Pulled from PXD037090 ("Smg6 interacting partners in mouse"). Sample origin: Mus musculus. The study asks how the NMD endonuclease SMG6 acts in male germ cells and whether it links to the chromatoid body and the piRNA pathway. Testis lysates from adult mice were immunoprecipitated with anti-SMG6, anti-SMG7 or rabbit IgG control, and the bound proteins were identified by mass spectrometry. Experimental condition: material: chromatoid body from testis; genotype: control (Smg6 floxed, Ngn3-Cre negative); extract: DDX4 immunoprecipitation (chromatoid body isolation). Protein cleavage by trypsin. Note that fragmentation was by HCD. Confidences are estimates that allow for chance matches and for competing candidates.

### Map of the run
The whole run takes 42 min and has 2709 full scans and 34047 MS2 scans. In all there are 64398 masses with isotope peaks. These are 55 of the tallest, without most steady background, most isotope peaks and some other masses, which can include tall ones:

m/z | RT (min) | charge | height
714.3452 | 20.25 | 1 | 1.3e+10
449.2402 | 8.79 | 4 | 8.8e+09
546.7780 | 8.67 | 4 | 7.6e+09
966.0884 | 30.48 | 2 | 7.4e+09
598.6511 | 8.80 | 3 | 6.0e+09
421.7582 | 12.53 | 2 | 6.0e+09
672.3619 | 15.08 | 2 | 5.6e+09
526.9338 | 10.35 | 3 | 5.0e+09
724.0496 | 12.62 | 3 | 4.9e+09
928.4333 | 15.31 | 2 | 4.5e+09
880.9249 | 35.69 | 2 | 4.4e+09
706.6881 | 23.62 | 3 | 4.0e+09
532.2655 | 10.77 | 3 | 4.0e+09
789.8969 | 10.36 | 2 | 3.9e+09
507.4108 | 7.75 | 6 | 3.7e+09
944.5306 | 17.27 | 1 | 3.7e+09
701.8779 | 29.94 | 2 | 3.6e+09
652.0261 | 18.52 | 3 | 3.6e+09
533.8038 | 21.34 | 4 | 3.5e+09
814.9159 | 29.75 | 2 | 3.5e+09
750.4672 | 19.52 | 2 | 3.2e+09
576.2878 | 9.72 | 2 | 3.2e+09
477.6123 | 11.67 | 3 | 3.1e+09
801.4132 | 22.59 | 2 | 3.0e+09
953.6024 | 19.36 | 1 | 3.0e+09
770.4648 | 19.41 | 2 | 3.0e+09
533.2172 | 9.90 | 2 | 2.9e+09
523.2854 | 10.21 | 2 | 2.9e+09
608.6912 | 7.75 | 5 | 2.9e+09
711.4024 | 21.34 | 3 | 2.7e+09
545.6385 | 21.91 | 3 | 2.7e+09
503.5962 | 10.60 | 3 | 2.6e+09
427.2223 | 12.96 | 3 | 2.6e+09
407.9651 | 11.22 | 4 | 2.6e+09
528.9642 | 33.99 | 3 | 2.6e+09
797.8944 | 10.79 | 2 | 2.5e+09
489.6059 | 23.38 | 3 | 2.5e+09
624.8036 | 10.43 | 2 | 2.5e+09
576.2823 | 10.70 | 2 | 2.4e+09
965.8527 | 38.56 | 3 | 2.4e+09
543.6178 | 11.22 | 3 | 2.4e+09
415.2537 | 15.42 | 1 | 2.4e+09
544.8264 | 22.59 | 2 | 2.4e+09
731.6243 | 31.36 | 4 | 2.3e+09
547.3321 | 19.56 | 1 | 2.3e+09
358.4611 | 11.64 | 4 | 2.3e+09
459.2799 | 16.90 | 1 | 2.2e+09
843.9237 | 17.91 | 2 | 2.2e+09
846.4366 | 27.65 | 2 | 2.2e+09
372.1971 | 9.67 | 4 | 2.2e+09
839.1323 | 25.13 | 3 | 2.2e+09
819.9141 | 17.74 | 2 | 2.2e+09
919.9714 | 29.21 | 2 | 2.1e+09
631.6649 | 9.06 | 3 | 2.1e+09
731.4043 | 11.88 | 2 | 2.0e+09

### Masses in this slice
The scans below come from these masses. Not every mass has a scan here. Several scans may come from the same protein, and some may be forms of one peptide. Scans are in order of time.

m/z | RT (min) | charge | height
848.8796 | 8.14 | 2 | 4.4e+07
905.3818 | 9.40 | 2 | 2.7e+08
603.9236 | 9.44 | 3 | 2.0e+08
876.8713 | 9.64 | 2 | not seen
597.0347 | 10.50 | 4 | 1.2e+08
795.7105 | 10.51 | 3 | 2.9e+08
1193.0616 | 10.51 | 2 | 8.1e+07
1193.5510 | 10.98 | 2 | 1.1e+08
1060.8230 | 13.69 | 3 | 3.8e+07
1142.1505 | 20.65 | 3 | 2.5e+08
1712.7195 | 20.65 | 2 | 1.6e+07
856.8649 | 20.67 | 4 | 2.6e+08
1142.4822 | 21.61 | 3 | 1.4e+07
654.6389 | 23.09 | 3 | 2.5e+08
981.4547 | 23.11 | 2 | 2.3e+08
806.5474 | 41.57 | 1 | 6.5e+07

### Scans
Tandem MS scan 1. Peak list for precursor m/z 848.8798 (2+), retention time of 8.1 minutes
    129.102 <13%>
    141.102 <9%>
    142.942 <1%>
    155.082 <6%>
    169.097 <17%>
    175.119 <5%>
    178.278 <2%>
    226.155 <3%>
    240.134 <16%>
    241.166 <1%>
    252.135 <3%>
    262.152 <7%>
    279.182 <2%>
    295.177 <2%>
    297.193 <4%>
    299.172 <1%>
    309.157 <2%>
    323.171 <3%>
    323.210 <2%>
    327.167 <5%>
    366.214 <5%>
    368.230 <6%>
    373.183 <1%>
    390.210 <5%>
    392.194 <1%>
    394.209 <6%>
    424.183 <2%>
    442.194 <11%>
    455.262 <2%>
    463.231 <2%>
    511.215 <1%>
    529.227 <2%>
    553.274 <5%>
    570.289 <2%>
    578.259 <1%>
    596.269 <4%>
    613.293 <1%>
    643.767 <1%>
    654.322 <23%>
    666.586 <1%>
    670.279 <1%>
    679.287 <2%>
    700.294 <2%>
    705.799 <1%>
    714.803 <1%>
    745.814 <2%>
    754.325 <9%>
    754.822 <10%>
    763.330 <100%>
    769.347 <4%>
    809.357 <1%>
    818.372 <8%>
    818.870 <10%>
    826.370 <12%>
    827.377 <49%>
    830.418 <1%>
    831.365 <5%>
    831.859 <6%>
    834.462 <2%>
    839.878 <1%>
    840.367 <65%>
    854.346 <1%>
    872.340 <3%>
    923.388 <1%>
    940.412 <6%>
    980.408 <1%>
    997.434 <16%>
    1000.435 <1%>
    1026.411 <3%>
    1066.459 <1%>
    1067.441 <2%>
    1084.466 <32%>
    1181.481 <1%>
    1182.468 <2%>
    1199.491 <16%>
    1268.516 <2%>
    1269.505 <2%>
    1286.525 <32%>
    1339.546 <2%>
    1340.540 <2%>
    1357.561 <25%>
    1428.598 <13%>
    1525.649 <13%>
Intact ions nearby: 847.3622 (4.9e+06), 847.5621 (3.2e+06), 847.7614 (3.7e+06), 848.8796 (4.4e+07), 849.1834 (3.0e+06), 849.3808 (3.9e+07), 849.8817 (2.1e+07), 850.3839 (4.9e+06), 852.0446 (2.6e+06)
Best match: [+43.0058]-KPAASDSGNGDTYQSR
How sure: strong, 90%
From: ATP-dependent RNA helicase DDX4 (Ddx4, Q61496)
Assignments: 141.102 internal-PA-CO, 169.097 internal-PA, 175.119 y1, 240.134 internal-PAA, 241.166 a2, 252.135 b2-NH3, 262.152 y2, 323.171 b3-NH3, 327.167 internal-PAAS, 373.183 y3-NH3, 390.210 y3, 394.209 b4-NH3, 442.194 internal-PAASD, 529.227 internal-PAASDS, 553.274 y4, 596.269 b6-NH3, 613.293 b6, 643.767 y12(2+), 654.322 y5, 670.279 y13-H2O(2+), 679.287 y13(2+), 705.799 y14-H2O(2+), 714.803 y14(2+), 754.325 y15-H2O(2+), 754.822 y15-NH3(2+), 763.330 y15(2+), 769.347 y6, 826.370 y7, 839.878 parent-H2O(2+), 840.367 parent-NH3(2+), 923.388 y8-NH3, 940.412 y8, 980.408 y9-NH3, 997.434 y9, 1026.411 b11-NH3, 1066.459 y10-H2O, 1067.441 y10-NH3, 1084.466 y10, 1181.481 y11-H2O, 1182.468 y11-NH3, 1199.491 y11, 1268.516 y12-H2O, 1269.505 y12-NH3, 1286.525 y12, 1339.546 y13-H2O, 1340.540 y13-NH3, 1357.561 y13, 1428.598 y14, 1525.649 y15

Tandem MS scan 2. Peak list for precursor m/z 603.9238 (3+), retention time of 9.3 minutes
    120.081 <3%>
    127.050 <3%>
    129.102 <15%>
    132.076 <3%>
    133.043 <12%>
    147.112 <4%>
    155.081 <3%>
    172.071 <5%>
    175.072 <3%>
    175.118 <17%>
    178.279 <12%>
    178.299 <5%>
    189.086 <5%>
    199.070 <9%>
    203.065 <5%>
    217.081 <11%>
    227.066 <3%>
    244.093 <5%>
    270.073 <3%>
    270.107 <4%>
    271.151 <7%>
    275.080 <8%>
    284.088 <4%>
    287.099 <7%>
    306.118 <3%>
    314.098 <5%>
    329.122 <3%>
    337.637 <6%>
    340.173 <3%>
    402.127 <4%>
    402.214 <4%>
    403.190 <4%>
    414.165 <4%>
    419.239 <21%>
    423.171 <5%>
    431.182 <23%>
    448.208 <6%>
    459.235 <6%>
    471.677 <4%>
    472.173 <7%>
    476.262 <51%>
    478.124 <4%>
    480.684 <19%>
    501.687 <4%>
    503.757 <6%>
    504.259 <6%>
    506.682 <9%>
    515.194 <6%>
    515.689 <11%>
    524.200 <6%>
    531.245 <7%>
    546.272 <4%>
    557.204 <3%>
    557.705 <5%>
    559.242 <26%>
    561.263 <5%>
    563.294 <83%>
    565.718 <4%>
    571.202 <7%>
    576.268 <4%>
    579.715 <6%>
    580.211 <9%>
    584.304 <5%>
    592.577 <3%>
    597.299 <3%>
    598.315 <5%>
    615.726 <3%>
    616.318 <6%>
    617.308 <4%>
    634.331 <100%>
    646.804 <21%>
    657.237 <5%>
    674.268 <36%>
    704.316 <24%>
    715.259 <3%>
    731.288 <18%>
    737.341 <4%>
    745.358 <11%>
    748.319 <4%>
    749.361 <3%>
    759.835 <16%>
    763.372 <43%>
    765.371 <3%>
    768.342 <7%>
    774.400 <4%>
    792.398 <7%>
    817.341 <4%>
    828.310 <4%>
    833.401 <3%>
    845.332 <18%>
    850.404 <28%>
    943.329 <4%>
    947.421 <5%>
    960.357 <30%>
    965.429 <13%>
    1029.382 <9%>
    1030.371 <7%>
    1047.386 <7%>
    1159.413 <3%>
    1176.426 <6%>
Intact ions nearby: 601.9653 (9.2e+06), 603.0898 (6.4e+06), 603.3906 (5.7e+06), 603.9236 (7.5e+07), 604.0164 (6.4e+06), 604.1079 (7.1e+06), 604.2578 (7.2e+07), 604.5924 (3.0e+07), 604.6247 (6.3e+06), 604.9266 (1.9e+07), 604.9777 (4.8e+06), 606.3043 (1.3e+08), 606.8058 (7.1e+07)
Best match: RGGC[+57.0215]QDGNDSEASGPFR
How sure: very strong, 99%
From: ATP-dependent RNA helicase DDX4 (Ddx4, Q61496)
Assignments: 120.081 immonium F, 133.043 immonium C(cam), 155.081 internal-GP, 172.071 internal-GN, 175.072 internal-DS-CO, 175.118 y1, 189.086 internal-SE-CO, 199.070 internal-SE-H2O, 203.065 internal-DS, 217.081 internal-SE, 244.093 internal-QD, 271.151 b3, 275.080 internal-GGC[+57.0215], 287.099 internal-DGN, 329.122 b6-NH3(2+), 337.637 b6(2+), 402.127 internal-DGND, 402.214 y3-NH3, 403.190 a4, 414.165 b8-H2O(2+), 419.239 y3, 423.171 b8(2+), 431.182 b4, 459.235 y4-NH3, 471.677 b9-H2O(2+), 472.173 b9-NH3(2+), 476.262 y4, 480.684 b9(2+), 515.194 b10-H2O(2+), 515.689 b10-NH3(2+), 524.200 b10(2+), 531.245 a5, 546.272 y5-NH3, 559.242 b5, 563.294 y5, 579.715 b11-H2O(2+), 580.211 b11-NH3(2+), 615.726 b12-NH3(2+), 616.318 y6-H2O, 617.308 y6-NH3, 634.331 y6, 657.237 b6-NH3, 674.268 b6, 731.288 b7, 745.358 y7-H2O, 763.372 y7, 817.341 a8, 828.310 b8-NH3, 845.332 b8, 850.404 y8, 943.329 b9-NH3, 947.421 y9-H2O, 960.357 b9, 965.429 y9, 1029.382 b10-H2O, 1030.371 b10-NH3, 1047.386 b10, 1159.413 b11-NH3, 1176.426 b11

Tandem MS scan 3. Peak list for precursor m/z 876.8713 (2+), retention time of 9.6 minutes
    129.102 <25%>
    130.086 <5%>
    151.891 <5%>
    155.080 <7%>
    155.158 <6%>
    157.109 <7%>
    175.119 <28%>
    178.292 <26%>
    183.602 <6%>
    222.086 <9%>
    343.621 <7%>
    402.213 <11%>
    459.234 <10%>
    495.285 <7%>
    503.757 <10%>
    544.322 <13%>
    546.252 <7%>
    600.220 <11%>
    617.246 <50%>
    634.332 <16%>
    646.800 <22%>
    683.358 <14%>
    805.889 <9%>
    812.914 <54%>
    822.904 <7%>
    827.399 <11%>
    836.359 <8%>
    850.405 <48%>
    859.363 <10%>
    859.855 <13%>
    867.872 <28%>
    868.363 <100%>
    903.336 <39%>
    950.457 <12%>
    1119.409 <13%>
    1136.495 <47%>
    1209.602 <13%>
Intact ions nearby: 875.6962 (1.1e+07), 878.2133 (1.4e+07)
Compared with scan 2, this peptide measures about 57.02 Da lighter. Shared peaks include scan 2's y1, y6 and y8. Shifted by that mass: that scan's b6 to 617.246, b9 to 903.336, b11 to 1119.409.
Best match: RGGCQDGNDSEASGPFR
How sure: strong, 90%
From: ATP-dependent RNA helicase DDX4 (Ddx4, Q61496)
Assignments: 155.080 internal-GP, 157.109 y1-H2O, 175.119 y1, 402.213 y3-NH3, 459.234 y4-NH3, 600.220 b6-NH3, 617.246 b6, 634.332 y6, 850.405 y8, 867.872 parent-H2O(2+), 868.363 parent-NH3(2+), 903.336 b9, 1119.409 b11, 1136.495 y11

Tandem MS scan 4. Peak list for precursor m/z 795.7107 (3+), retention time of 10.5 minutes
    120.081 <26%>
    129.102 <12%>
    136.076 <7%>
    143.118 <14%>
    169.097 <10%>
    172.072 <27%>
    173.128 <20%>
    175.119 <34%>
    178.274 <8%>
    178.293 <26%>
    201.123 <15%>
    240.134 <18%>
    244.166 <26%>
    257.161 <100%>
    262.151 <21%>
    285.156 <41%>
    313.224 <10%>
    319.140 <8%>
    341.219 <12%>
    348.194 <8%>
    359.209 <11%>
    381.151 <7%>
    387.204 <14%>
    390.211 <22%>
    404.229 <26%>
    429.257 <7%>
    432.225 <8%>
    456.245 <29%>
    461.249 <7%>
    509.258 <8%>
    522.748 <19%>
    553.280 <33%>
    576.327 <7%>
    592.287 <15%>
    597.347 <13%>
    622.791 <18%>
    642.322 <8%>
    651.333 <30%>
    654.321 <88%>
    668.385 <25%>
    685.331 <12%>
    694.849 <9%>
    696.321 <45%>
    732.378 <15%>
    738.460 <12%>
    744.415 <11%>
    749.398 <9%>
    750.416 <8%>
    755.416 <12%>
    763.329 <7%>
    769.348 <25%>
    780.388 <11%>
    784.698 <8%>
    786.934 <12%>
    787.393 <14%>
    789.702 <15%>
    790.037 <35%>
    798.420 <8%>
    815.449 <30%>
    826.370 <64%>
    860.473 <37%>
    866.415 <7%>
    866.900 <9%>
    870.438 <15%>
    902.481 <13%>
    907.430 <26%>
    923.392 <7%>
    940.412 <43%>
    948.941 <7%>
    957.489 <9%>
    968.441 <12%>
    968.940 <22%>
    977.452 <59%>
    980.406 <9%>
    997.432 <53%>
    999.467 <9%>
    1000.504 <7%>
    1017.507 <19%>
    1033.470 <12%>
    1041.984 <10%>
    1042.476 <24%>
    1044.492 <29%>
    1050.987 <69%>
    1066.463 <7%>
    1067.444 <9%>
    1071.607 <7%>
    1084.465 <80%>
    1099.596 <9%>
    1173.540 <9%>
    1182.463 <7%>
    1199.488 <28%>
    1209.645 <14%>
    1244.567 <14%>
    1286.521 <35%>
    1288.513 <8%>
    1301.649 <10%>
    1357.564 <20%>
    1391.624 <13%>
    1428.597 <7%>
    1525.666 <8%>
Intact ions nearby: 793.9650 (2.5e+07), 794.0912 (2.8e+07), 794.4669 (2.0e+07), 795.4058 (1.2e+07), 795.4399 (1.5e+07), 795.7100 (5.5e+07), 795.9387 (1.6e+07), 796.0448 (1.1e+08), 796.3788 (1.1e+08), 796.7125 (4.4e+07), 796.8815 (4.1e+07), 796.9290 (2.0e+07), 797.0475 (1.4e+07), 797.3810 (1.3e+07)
Against scan 1, the neutral mass is about 688.37 Da heavier. Recurring here: scan 1's y8, y9, y10, y11, y12, y13, y14 and y15(2+). Shifted by that mass: that scan's b6 to 1301.649 (b14 here).
Best match: GGGLFGSRKPAASDSGNGDTYQSR
How sure: very strong, 99%
From: ATP-dependent RNA helicase DDX4 (Ddx4, Q61496)
Assignments: 120.081 immonium F, 136.076 immonium Y, 169.097 internal-PA, 172.072 b3, 175.119 y1, 240.134 internal-PAA, 257.161 a4, 262.151 y2, 285.156 b4, 390.211 y3, 404.229 a5, 429.257 internal-GSRK, 432.225 b5, 642.322 b14-H2O(2+), 651.333 b14(2+), 654.321 y5, 694.849 b15(2+), 732.378 b8, 763.329 y15(2+), 769.348 y6, 780.388 b17(2+), 789.702 parent-H2O(3+), 790.037 parent-NH3(3+), 826.370 y7, 860.473 b9, 923.392 y8-NH3, 940.412 y8, 948.941 y18(2+), 968.441 y19-H2O(2+), 968.940 y19-NH3(2+), 977.452 y19(2+), 980.406 y9-NH3, 997.432 y9, 1041.984 y20-H2O(2+), 1042.476 y20-NH3(2+), 1050.987 y20(2+), 1066.463 y10-H2O, 1067.444 y10-NH3, 1071.607 a12, 1084.465 y10, 1099.596 b12, 1182.463 y11-NH3, 1199.488 y11, 1286.521 y12, 1301.649 b14, 1357.564 y13, 1428.597 y14

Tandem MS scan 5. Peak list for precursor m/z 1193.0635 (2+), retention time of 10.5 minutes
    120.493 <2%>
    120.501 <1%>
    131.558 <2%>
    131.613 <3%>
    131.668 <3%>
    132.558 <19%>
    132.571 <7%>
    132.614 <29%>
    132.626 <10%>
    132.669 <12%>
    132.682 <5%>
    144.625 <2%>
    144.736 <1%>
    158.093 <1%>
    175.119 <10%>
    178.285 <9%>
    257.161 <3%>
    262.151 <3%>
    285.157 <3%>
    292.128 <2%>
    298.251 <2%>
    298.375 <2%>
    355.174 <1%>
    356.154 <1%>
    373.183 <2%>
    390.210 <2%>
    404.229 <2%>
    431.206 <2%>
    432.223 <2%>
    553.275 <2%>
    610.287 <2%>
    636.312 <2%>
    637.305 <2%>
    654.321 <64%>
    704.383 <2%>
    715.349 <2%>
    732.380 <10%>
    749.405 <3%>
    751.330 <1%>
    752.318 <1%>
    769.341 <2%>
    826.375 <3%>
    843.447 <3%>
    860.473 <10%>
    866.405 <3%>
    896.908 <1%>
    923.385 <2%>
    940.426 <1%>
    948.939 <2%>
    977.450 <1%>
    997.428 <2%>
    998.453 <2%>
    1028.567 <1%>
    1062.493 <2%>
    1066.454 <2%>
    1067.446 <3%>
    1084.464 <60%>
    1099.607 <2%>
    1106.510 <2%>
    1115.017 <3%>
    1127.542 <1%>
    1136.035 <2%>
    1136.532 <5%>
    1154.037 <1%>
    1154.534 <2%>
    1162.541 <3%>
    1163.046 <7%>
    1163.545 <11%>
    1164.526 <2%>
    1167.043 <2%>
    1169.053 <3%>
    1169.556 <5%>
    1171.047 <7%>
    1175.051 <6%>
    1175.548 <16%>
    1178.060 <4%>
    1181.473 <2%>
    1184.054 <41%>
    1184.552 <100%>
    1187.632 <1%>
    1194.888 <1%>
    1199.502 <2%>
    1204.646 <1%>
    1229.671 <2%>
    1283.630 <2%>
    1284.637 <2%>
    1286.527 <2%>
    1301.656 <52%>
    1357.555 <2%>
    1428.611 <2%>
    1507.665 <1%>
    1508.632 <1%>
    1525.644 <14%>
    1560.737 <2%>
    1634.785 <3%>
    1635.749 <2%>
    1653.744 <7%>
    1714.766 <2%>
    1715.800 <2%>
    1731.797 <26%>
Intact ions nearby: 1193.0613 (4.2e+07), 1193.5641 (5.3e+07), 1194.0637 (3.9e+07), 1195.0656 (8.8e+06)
The same neutral mass as scan 4, in a different charge state and at about the same time. Shared peaks include scan 4's y9, y10, y11, y12, y13, y14, y18(2+) and y19(2+).
Best match: GGGLFGSRKPAASDSGNGDTYQSR
How sure: very strong, 99%
From: ATP-dependent RNA helicase DDX4 (Ddx4, Q61496)
Assignments: 158.093 y1-NH3, 175.119 y1, 257.161 a4, 262.151 y2, 285.157 b4, 292.128 internal-YQ, 373.183 y3-NH3, 390.210 y3, 404.229 a5, 432.223 b5, 553.275 y4, 636.312 y5-H2O, 637.305 y5-NH3, 654.321 y5, 704.383 a8, 715.349 b8-NH3, 732.380 b8, 751.330 y6-H2O, 752.318 y6-NH3, 769.341 y6, 826.375 y7, 843.447 b9-NH3, 860.473 b9, 866.405 b19(2+), 896.908 y17-NH3(2+), 923.385 y8-NH3, 940.426 y8, 948.939 y18(2+), 977.450 y19(2+), 997.428 y9, 998.453 b21(2+), 1028.567 b11, 1062.493 b22(2+), 1066.454 y10-H2O, 1067.446 y10-NH3, 1084.464 y10, 1099.607 b12, 1127.542 y22-NH3(2+), 1136.035 y22(2+), 1136.532 y22(2+)+i, 1181.473 y11-H2O, 1184.054 parent-H2O(2+), 1184.552 parent-NH3(2+), 1199.502 y11, 1283.630 b14-H2O, 1284.637 b14-NH3, 1286.527 y12, 1301.656 b14, 1357.555 y13, 1428.611 y14, 1507.665 y15-H2O, 1508.632 y15-NH3, 1525.644 y15, 1635.749 y16-H2O, 1653.744 y16, 1714.766 b19-NH3, 1731.797 b19

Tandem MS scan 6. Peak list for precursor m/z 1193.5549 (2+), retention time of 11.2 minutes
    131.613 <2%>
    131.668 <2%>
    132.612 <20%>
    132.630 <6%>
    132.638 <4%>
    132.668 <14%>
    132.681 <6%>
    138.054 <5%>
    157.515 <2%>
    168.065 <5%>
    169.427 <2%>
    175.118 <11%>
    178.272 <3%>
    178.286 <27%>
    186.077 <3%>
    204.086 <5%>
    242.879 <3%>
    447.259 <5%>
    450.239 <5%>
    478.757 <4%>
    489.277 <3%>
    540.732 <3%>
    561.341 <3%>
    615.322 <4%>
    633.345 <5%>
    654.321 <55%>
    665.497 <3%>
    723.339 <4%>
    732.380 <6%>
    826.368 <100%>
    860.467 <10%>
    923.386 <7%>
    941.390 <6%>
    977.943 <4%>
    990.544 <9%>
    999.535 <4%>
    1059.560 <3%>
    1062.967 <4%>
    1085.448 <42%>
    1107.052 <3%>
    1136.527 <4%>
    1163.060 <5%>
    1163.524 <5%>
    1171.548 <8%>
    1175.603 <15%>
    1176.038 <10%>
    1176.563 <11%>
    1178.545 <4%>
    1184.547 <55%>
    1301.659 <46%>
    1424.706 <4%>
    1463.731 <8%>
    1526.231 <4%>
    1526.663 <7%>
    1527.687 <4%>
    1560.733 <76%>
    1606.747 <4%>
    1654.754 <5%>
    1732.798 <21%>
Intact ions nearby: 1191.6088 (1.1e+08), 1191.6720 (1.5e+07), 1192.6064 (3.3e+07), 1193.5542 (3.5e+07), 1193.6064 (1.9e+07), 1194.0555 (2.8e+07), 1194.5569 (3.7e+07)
Compared with scan 5, this peptide measures about 0.98 Da heavier. The peaks in common include scan 5's b8, b9, b14, y1, y5 and y7. Shifted by that mass, divided by the ion's charge: scan 5's b19 to 1732.798, b22(2+) to 1062.967, y8 to 941.390, y10 to 1085.448, y16 to 1654.754.
Best match: GGGLFGSRKPAASDSGN[+0.9840]GDTYQSR
How sure: strong, 90%
From: ATP-dependent RNA helicase DDX4 (Ddx4, Q61496)
Assignments: 175.118 y1, 654.321 y5, 732.380 b8, 826.368 y7, 860.467 b9, 923.386 y8-H2O, 941.390 y8, 977.943 y19(2+), 1062.967 b22(2+), 1085.448 y10, 1136.527 y22(2+), 1184.547 parent-H2O(2+), 1301.659 b14, 1526.663 y15, 1560.733 b17, 1654.754 y16, 1732.798 b19

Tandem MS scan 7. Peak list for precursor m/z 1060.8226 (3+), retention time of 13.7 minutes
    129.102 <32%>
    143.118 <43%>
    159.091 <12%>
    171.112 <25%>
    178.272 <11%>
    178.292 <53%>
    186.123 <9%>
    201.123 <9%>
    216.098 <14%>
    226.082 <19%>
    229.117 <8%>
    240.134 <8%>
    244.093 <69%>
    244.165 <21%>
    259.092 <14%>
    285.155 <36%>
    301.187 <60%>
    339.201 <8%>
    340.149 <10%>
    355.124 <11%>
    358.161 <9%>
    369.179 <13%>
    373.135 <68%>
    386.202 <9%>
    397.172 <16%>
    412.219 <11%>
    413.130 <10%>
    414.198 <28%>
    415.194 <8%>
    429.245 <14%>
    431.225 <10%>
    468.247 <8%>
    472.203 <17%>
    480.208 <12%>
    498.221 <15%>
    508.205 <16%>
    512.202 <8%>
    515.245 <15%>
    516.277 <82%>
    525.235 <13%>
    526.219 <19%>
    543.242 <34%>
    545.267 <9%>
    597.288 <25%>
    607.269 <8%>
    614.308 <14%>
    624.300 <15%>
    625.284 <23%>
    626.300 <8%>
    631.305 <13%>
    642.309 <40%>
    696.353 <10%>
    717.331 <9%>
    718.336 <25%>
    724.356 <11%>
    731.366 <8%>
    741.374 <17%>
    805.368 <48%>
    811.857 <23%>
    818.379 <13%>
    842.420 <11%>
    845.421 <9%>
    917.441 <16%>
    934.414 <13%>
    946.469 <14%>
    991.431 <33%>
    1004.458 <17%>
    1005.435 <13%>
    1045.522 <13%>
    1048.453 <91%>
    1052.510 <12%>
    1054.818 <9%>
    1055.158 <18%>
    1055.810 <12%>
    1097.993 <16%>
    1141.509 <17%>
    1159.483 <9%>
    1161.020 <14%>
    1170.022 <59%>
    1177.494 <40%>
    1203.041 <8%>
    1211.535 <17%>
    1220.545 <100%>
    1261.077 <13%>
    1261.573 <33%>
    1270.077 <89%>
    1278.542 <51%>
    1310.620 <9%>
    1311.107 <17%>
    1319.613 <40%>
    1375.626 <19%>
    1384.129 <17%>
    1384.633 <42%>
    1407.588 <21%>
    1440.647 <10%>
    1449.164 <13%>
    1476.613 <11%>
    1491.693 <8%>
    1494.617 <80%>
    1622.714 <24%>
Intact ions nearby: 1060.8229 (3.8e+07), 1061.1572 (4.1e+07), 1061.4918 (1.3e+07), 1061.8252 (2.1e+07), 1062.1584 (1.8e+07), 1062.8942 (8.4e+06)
Best match: GLNEEVVTGSGKNSWKSETEGGESSDSQGPK
How sure: very strong, 99%
From: ATP-dependent RNA helicase DDX4 (Ddx4, Q61496)
Assignments: 129.102 y1-H2O, 143.118 a2, 159.091 immonium W, 171.112 b2, 186.123 internal-GK, 201.123 internal-VT, 216.098 internal-SQ, 226.082 internal-NE-H2O, 229.117 internal-EV, 244.093 internal-NE, 244.165 y2, 259.092 internal-EE, 285.155 b3, 301.187 y3, 340.149 internal-EEV-H2O, 355.124 internal-NEE-H2O, 358.161 internal-EEV, 373.135 internal-NEE, 386.202 a4, 397.172 b4-NH3, 412.219 y4-NH3, 414.198 b4, 429.245 y4, 472.203 internal-NEEV, 515.245 a5, 516.277 y5, 525.235 b5-H2O, 526.219 b5-NH3, 543.242 b5, 624.300 b6-H2O, 625.284 b6-NH3, 631.305 y6, 642.309 b6, 718.336 y7, 724.356 b7-NH3, 741.374 b7, 805.368 y8, 811.857 y16(2+), 842.420 b8, 934.414 y9, 991.431 y10, 1005.435 y19(2+), 1048.453 y11, 1054.818 parent-H2O(3+), 1055.158 parent-H2O(3+)+i, 1097.993 y21(2+), 1141.509 y22(2+), 1159.483 y12-H2O, 1161.020 y23-H2O(2+), 1170.022 y23(2+), 1177.494 y12, 1211.535 y24-H2O(2+), 1220.545 y24(2+), 1261.077 y25-H2O(2+), 1261.573 y25-NH3(2+), 1270.077 y25(2+), 1278.542 y13, 1310.620 y26-H2O(2+), 1311.107 y26-NH3(2+), 1319.613 y26(2+), 1375.626 y27-NH3(2+), 1384.129 y27(2+), 1384.633 y27(2+)+i, 1407.588 y14, 1440.647 b28(2+), 1476.613 y15-H2O, 1494.617 y15, 1622.714 y16

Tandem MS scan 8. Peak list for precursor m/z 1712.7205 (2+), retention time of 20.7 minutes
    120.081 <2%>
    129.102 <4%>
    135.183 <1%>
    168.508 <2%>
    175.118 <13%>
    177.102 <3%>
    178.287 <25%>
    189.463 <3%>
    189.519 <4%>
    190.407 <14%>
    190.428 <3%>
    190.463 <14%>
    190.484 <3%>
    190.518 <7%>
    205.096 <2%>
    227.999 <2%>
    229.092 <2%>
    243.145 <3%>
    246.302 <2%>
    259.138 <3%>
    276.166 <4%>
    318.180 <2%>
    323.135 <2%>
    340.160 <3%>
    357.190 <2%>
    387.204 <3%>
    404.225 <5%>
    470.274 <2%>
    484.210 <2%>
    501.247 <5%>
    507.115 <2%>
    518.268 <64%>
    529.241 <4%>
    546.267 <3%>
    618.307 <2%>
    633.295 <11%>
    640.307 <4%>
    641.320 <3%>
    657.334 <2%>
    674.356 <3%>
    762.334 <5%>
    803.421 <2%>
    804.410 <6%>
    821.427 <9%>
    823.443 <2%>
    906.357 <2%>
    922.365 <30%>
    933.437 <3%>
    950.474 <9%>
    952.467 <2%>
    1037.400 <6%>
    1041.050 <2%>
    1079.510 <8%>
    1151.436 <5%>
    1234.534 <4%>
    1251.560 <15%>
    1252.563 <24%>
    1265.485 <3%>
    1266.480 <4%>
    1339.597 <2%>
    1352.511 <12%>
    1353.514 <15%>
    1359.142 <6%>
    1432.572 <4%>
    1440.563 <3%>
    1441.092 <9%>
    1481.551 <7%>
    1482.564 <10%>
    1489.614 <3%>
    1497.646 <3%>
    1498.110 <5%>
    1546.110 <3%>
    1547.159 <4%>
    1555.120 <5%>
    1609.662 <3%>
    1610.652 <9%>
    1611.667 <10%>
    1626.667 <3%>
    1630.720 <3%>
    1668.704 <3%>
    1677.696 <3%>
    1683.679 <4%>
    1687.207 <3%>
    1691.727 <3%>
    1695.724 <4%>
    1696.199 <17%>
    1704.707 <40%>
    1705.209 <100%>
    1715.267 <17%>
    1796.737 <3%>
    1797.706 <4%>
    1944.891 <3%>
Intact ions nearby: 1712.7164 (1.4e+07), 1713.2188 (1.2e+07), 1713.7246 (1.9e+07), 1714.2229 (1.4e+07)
Best match: GFLNNKFEEGDSSGFWKESNNDC[+57.0215]EDNQTR
How sure: very strong, 99%
From: ATP-dependent RNA helicase DDX4 (Ddx4, Q61496)
Assignments: 120.081 immonium F, 175.118 y1, 177.102 a2, 205.096 b2, 259.138 y2-NH3, 276.166 y2, 318.180 b3, 357.190 internal-NNK, 387.204 y3-NH3, 404.225 y3, 470.274 internal-LNNK, 501.247 y4-NH3, 518.268 y4, 529.241 b5-NH3, 546.267 b5, 633.295 y5, 657.334 b6-NH3, 674.356 b6, 762.334 y6, 803.421 b7-H2O, 804.410 b7-NH3, 821.427 b7, 922.365 y7, 933.437 b8-NH3, 950.474 b8, 1037.400 y8, 1079.510 b9, 1151.436 y9, 1234.534 b11-NH3, 1251.560 b11, 1265.485 y10, 1352.511 y11, 1353.514 y11+i, 1481.551 y12, 1482.564 y12+i, 1609.662 y13, 1610.652 y27(2+)

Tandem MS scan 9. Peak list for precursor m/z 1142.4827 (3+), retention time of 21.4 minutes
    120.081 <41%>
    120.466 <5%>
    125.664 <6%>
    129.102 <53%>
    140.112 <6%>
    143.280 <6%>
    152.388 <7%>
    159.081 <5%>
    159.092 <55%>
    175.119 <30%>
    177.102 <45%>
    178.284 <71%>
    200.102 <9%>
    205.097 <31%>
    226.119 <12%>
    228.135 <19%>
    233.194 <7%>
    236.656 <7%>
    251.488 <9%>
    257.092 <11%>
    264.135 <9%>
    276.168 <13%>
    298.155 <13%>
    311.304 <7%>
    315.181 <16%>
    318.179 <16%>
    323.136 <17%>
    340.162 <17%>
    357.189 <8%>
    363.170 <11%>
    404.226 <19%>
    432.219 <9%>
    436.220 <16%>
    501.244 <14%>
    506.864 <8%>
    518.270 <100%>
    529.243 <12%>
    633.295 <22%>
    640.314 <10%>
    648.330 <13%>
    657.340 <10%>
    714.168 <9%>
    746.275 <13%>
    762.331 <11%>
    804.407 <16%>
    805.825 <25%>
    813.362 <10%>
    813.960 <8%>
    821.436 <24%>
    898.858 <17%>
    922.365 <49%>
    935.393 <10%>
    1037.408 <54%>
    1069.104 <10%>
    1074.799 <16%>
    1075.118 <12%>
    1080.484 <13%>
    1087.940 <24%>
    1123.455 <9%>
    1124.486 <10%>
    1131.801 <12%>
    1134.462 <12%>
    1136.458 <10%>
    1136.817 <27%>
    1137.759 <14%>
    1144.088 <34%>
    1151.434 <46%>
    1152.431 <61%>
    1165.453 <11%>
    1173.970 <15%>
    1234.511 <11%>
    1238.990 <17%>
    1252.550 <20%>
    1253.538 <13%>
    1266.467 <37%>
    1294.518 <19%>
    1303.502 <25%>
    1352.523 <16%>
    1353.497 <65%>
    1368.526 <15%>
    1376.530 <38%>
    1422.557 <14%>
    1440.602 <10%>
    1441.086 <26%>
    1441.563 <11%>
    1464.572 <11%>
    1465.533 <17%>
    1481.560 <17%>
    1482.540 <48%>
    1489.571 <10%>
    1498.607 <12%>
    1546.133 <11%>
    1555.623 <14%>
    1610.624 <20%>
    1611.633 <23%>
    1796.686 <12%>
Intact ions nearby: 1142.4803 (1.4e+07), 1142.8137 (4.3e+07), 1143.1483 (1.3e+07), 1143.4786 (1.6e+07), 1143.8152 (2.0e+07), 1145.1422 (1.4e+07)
Compared with scan 8, this peptide measures about 1.00 Da heavier. The peaks in common include that scan's y2, y3, y4, y5, y6, y7, y8 and y9. Moved by the same mass: that scan's y10 to 1266.467, y11 to 1353.497, y12 to 1482.540.
Best match: GFLNNKFEEGDSSGFWKESN[+0.9840]NDC[+57.0215]EDNQTR
How sure: moderate, 65%
Lower-ranked matches: GFLNNKFEEGDSSGFWKESNN[+0.9840]DC[+57.0215]EDNQTR, very weak, 35%
Same sequence; the site is what is uncertain.
From: ATP-dependent RNA helicase DDX4 (Ddx4, Q61496)
Assignments for the first candidate: 120.081 immonium F, 159.092 immonium W, 175.119 y1, 177.102 a2, 205.097 b2, 228.135 internal-LN, 276.168 y2, 315.181 internal-WK, 318.179 b3, 357.189 internal-NNK, 404.226 y3, 432.219 b4, 501.244 y4-NH3, 518.270 y4, 529.243 b5-NH3, 633.295 y5, 657.340 b6-NH3, 762.331 y6, 804.407 b7-NH3, 805.825 y13(2+), 821.436 b7, 898.858 y14(2+), 922.365 y7, 1037.408 y8, 1080.484 b19(2+), 1087.940 y18(2+), 1136.458 parent-H2O(3+), 1136.817 parent-NH3(3+), 1151.434 y9, 1152.431 y9+i, 1165.453 y20-NH3(2+), 1173.970 y20(2+), 1252.550 b22(2+), 1266.467 y10, 1353.497 y11, 1376.530 y23(2+), 1440.602 y24(2+), 1465.533 y12-NH3, 1482.540 y12, 1546.133 y26-NH3(2+), 1610.624 y13, 1611.633 y13+i, 1796.686 y14

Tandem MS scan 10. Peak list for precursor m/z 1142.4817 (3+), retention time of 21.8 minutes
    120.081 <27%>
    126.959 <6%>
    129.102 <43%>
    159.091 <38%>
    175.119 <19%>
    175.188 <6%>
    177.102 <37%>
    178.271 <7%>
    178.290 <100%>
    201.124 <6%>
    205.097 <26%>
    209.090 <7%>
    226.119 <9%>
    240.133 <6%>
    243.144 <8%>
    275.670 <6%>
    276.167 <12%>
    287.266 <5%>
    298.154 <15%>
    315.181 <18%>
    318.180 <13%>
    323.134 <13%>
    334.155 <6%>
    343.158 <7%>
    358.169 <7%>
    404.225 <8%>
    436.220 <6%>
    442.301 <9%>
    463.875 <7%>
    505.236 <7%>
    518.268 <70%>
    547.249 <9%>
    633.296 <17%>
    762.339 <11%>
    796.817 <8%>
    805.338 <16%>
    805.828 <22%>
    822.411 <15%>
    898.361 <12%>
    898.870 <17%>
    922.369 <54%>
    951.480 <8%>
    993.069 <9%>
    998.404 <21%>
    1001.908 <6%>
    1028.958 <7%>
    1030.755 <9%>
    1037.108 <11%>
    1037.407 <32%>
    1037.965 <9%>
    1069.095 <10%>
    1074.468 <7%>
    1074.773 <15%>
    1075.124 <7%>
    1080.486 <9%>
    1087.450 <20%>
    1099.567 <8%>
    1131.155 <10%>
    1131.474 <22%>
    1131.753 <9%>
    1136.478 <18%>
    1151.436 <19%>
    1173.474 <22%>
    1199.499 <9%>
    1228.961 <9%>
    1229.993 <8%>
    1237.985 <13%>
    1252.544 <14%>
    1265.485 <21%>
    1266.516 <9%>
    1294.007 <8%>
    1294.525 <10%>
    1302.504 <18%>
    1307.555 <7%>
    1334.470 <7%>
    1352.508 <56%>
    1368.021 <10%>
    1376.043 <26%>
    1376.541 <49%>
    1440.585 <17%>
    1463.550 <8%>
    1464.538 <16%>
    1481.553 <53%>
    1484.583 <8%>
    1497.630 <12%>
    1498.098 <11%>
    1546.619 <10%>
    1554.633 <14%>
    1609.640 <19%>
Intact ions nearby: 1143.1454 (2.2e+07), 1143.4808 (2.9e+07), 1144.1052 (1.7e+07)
Relative to scan 8, this peptide measures about 1.00 Da heavier. Shared peaks include that scan's y6, y7, y8, y9, y10, y11, y12 and y13. Moved by the same mass: that scan's b7 to 822.411, b9 to 1080.486, b11 to 1252.544.
Best match: GFLNN[+0.9840]KFEEGDSSGFWKESNNDC[+57.0215]EDNQTR
How sure: moderate, 65%
Lower-ranked matches: GFLN[+0.9840]NKFEEGDSSGFWKESNNDC[+57.0215]EDNQTR, very weak, 30%
Same sequence; the site is what is uncertain.
From: ATP-dependent RNA helicase DDX4 (Ddx4, Q61496)
Assignments for the first candidate: 120.081 immonium F, 159.091 immonium W, 175.119 y1, 177.102 a2, 205.097 b2, 276.167 y2, 315.181 internal-WK, 318.180 b3, 334.155 internal-FW, 358.169 internal-NN[+0.9840]K, 404.225 y3, 518.268 y4, 547.249 b5, 633.296 y5, 762.339 y6, 796.817 y13-NH3(2+), 805.338 y13(2+), 822.411 b7, 898.361 y14(2+), 898.870 y14(2+)+i, 922.369 y7, 1028.958 b18-NH3(2+), 1037.407 y8, 1080.486 b9, 1087.450 y18(2+), 1136.478 parent-H2O(3+), 1151.436 y9, 1173.474 y20(2+), 1237.985 y21(2+), 1252.544 b11, 1265.485 y10, 1294.007 y22-NH3(2+), 1302.504 y22(2+), 1352.508 y11, 1376.043 y23(2+), 1376.541 y23(2+)+i, 1463.550 y12-H2O, 1464.538 y12-NH3, 1481.553 y12, 1497.630 y25(2+), 1554.633 y26(2+), 1609.640 y13

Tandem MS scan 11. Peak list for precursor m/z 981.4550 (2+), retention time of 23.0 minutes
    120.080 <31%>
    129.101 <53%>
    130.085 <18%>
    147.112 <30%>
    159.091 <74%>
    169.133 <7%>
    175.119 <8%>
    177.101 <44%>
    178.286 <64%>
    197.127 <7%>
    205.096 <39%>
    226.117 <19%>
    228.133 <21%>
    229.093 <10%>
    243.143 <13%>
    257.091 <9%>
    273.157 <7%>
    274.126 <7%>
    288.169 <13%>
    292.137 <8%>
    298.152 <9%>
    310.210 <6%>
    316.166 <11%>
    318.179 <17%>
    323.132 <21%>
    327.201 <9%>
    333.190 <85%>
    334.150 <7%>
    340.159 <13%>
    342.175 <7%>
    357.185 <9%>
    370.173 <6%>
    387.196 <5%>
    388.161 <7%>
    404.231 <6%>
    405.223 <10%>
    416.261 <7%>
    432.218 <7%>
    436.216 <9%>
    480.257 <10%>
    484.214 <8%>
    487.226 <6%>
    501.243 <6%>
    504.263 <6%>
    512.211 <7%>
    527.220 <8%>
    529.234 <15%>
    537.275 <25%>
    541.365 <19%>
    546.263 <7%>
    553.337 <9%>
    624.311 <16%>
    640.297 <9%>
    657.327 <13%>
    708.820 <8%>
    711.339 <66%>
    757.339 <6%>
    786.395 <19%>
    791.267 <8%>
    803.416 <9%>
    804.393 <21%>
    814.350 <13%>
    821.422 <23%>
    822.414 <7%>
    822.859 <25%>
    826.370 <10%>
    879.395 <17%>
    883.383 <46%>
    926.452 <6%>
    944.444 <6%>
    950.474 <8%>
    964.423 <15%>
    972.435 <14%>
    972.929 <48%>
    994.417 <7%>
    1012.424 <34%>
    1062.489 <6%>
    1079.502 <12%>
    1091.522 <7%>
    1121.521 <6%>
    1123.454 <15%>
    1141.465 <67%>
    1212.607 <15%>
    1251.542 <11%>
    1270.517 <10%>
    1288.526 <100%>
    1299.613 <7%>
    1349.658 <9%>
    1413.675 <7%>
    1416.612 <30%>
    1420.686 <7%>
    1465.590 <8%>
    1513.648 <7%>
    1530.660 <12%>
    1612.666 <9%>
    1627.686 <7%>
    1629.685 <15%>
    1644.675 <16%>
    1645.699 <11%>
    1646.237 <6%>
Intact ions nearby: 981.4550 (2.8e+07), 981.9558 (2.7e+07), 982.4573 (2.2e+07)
Against scan 8, this peptide measures about 1462.53 Da lighter. Shared peaks include scan 8's b2, b3, b5, b7, b8, b9 and b11. Shifted by that mass, divided by the ion's charge: that scan's y27(2+) to 879.395 (y15(2+) here).
Best match: GFLNNKFEEGDSSGFWK
How sure: very strong, 99%
From: ATP-dependent RNA helicase DDX4 (Ddx4, Q61496)
Assignments: 120.080 immonium F, 129.101 y1-H2O, 130.085 y1-NH3, 147.112 y1, 159.091 immonium W, 177.101 a2, 205.096 b2, 228.133 internal-LN, 229.093 internal-NN, 243.143 internal-NK, 316.166 y2-NH3, 318.179 b3, 333.190 y2, 334.150 internal-FW, 342.175 internal-LNN, 357.185 internal-NNK, 432.218 b4, 480.257 y3, 529.234 b5-NH3, 537.275 y4, 546.263 b5, 624.311 y5, 657.327 b6-NH3, 708.820 y12(2+), 711.339 y6, 757.339 y13-NH3(2+), 803.416 b7-H2O, 804.393 b7-NH3, 814.350 y14-NH3(2+), 821.422 b7, 822.859 y14(2+), 826.370 y7, 879.395 y15(2+), 883.383 y8, 950.474 b8, 972.435 parent-H2O(2+), 972.929 parent-NH3(2+), 994.417 y9-H2O, 1012.424 y9, 1062.489 b9-NH3, 1079.502 b9, 1123.454 y10-H2O, 1141.465 y10, 1251.542 b11, 1270.517 y11-H2O, 1288.526 y11, 1416.612 y12, 1465.590 b14-NH3, 1513.648 y13-NH3, 1530.660 y13, 1612.666 b15-NH3, 1627.686 y14-NH3, 1629.685 b15

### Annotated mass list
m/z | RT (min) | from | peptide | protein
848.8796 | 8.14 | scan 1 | [+43.0058]-KPAASDSGNGDTYQSR | Ddx4
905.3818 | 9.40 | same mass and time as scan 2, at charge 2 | RGGC[+57.0215]QDGNDSEASGPFR | Ddx4
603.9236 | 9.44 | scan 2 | RGGC[+57.0215]QDGNDSEASGPFR | Ddx4
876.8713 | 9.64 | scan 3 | RGGCQDGNDSEASGPFR | Ddx4
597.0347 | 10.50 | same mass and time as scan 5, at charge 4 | GGGLFGSRKPAASDSGNGDTYQSR | Ddx4
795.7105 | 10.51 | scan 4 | GGGLFGSRKPAASDSGNGDTYQSR | Ddx4
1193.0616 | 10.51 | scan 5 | GGGLFGSRKPAASDSGNGDTYQSR | Ddx4
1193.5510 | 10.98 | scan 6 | GGGLFGSRKPAASDSGN[+0.9840]GDTYQSR | Ddx4
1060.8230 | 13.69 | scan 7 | GLNEEVVTGSGKNSWKSETEGGESSDSQGPK | Ddx4
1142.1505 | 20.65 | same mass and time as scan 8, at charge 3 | GFLNNKFEEGDSSGFWKESNNDC[+57.0215]EDNQTR | Ddx4
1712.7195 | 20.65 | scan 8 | GFLNNKFEEGDSSGFWKESNNDC[+57.0215]EDNQTR | Ddx4
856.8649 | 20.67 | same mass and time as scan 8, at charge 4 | GFLNNKFEEGDSSGFWKESNNDC[+57.0215]EDNQTR | Ddx4
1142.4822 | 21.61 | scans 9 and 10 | GFLNN[+0.9840]KFEEGDSSGFWKESNNDC[+57.0215]EDNQTR (site uncertain) | Ddx4
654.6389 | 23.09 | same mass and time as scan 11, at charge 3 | GFLNNKFEEGDSSGFWK | Ddx4
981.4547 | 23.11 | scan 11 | GFLNNKFEEGDSSGFWK | Ddx4
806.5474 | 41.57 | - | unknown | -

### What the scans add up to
- Scans 1, 2, 3, 4, 5, 6, 7, 8, 9, 10 and 11: 6 peptides of ATP-dependent RNA helicase DDX4 (Ddx4, Q61496). These scans cover residues 70-98, 105-121, 153-176 and 186-216 of its 702 residues.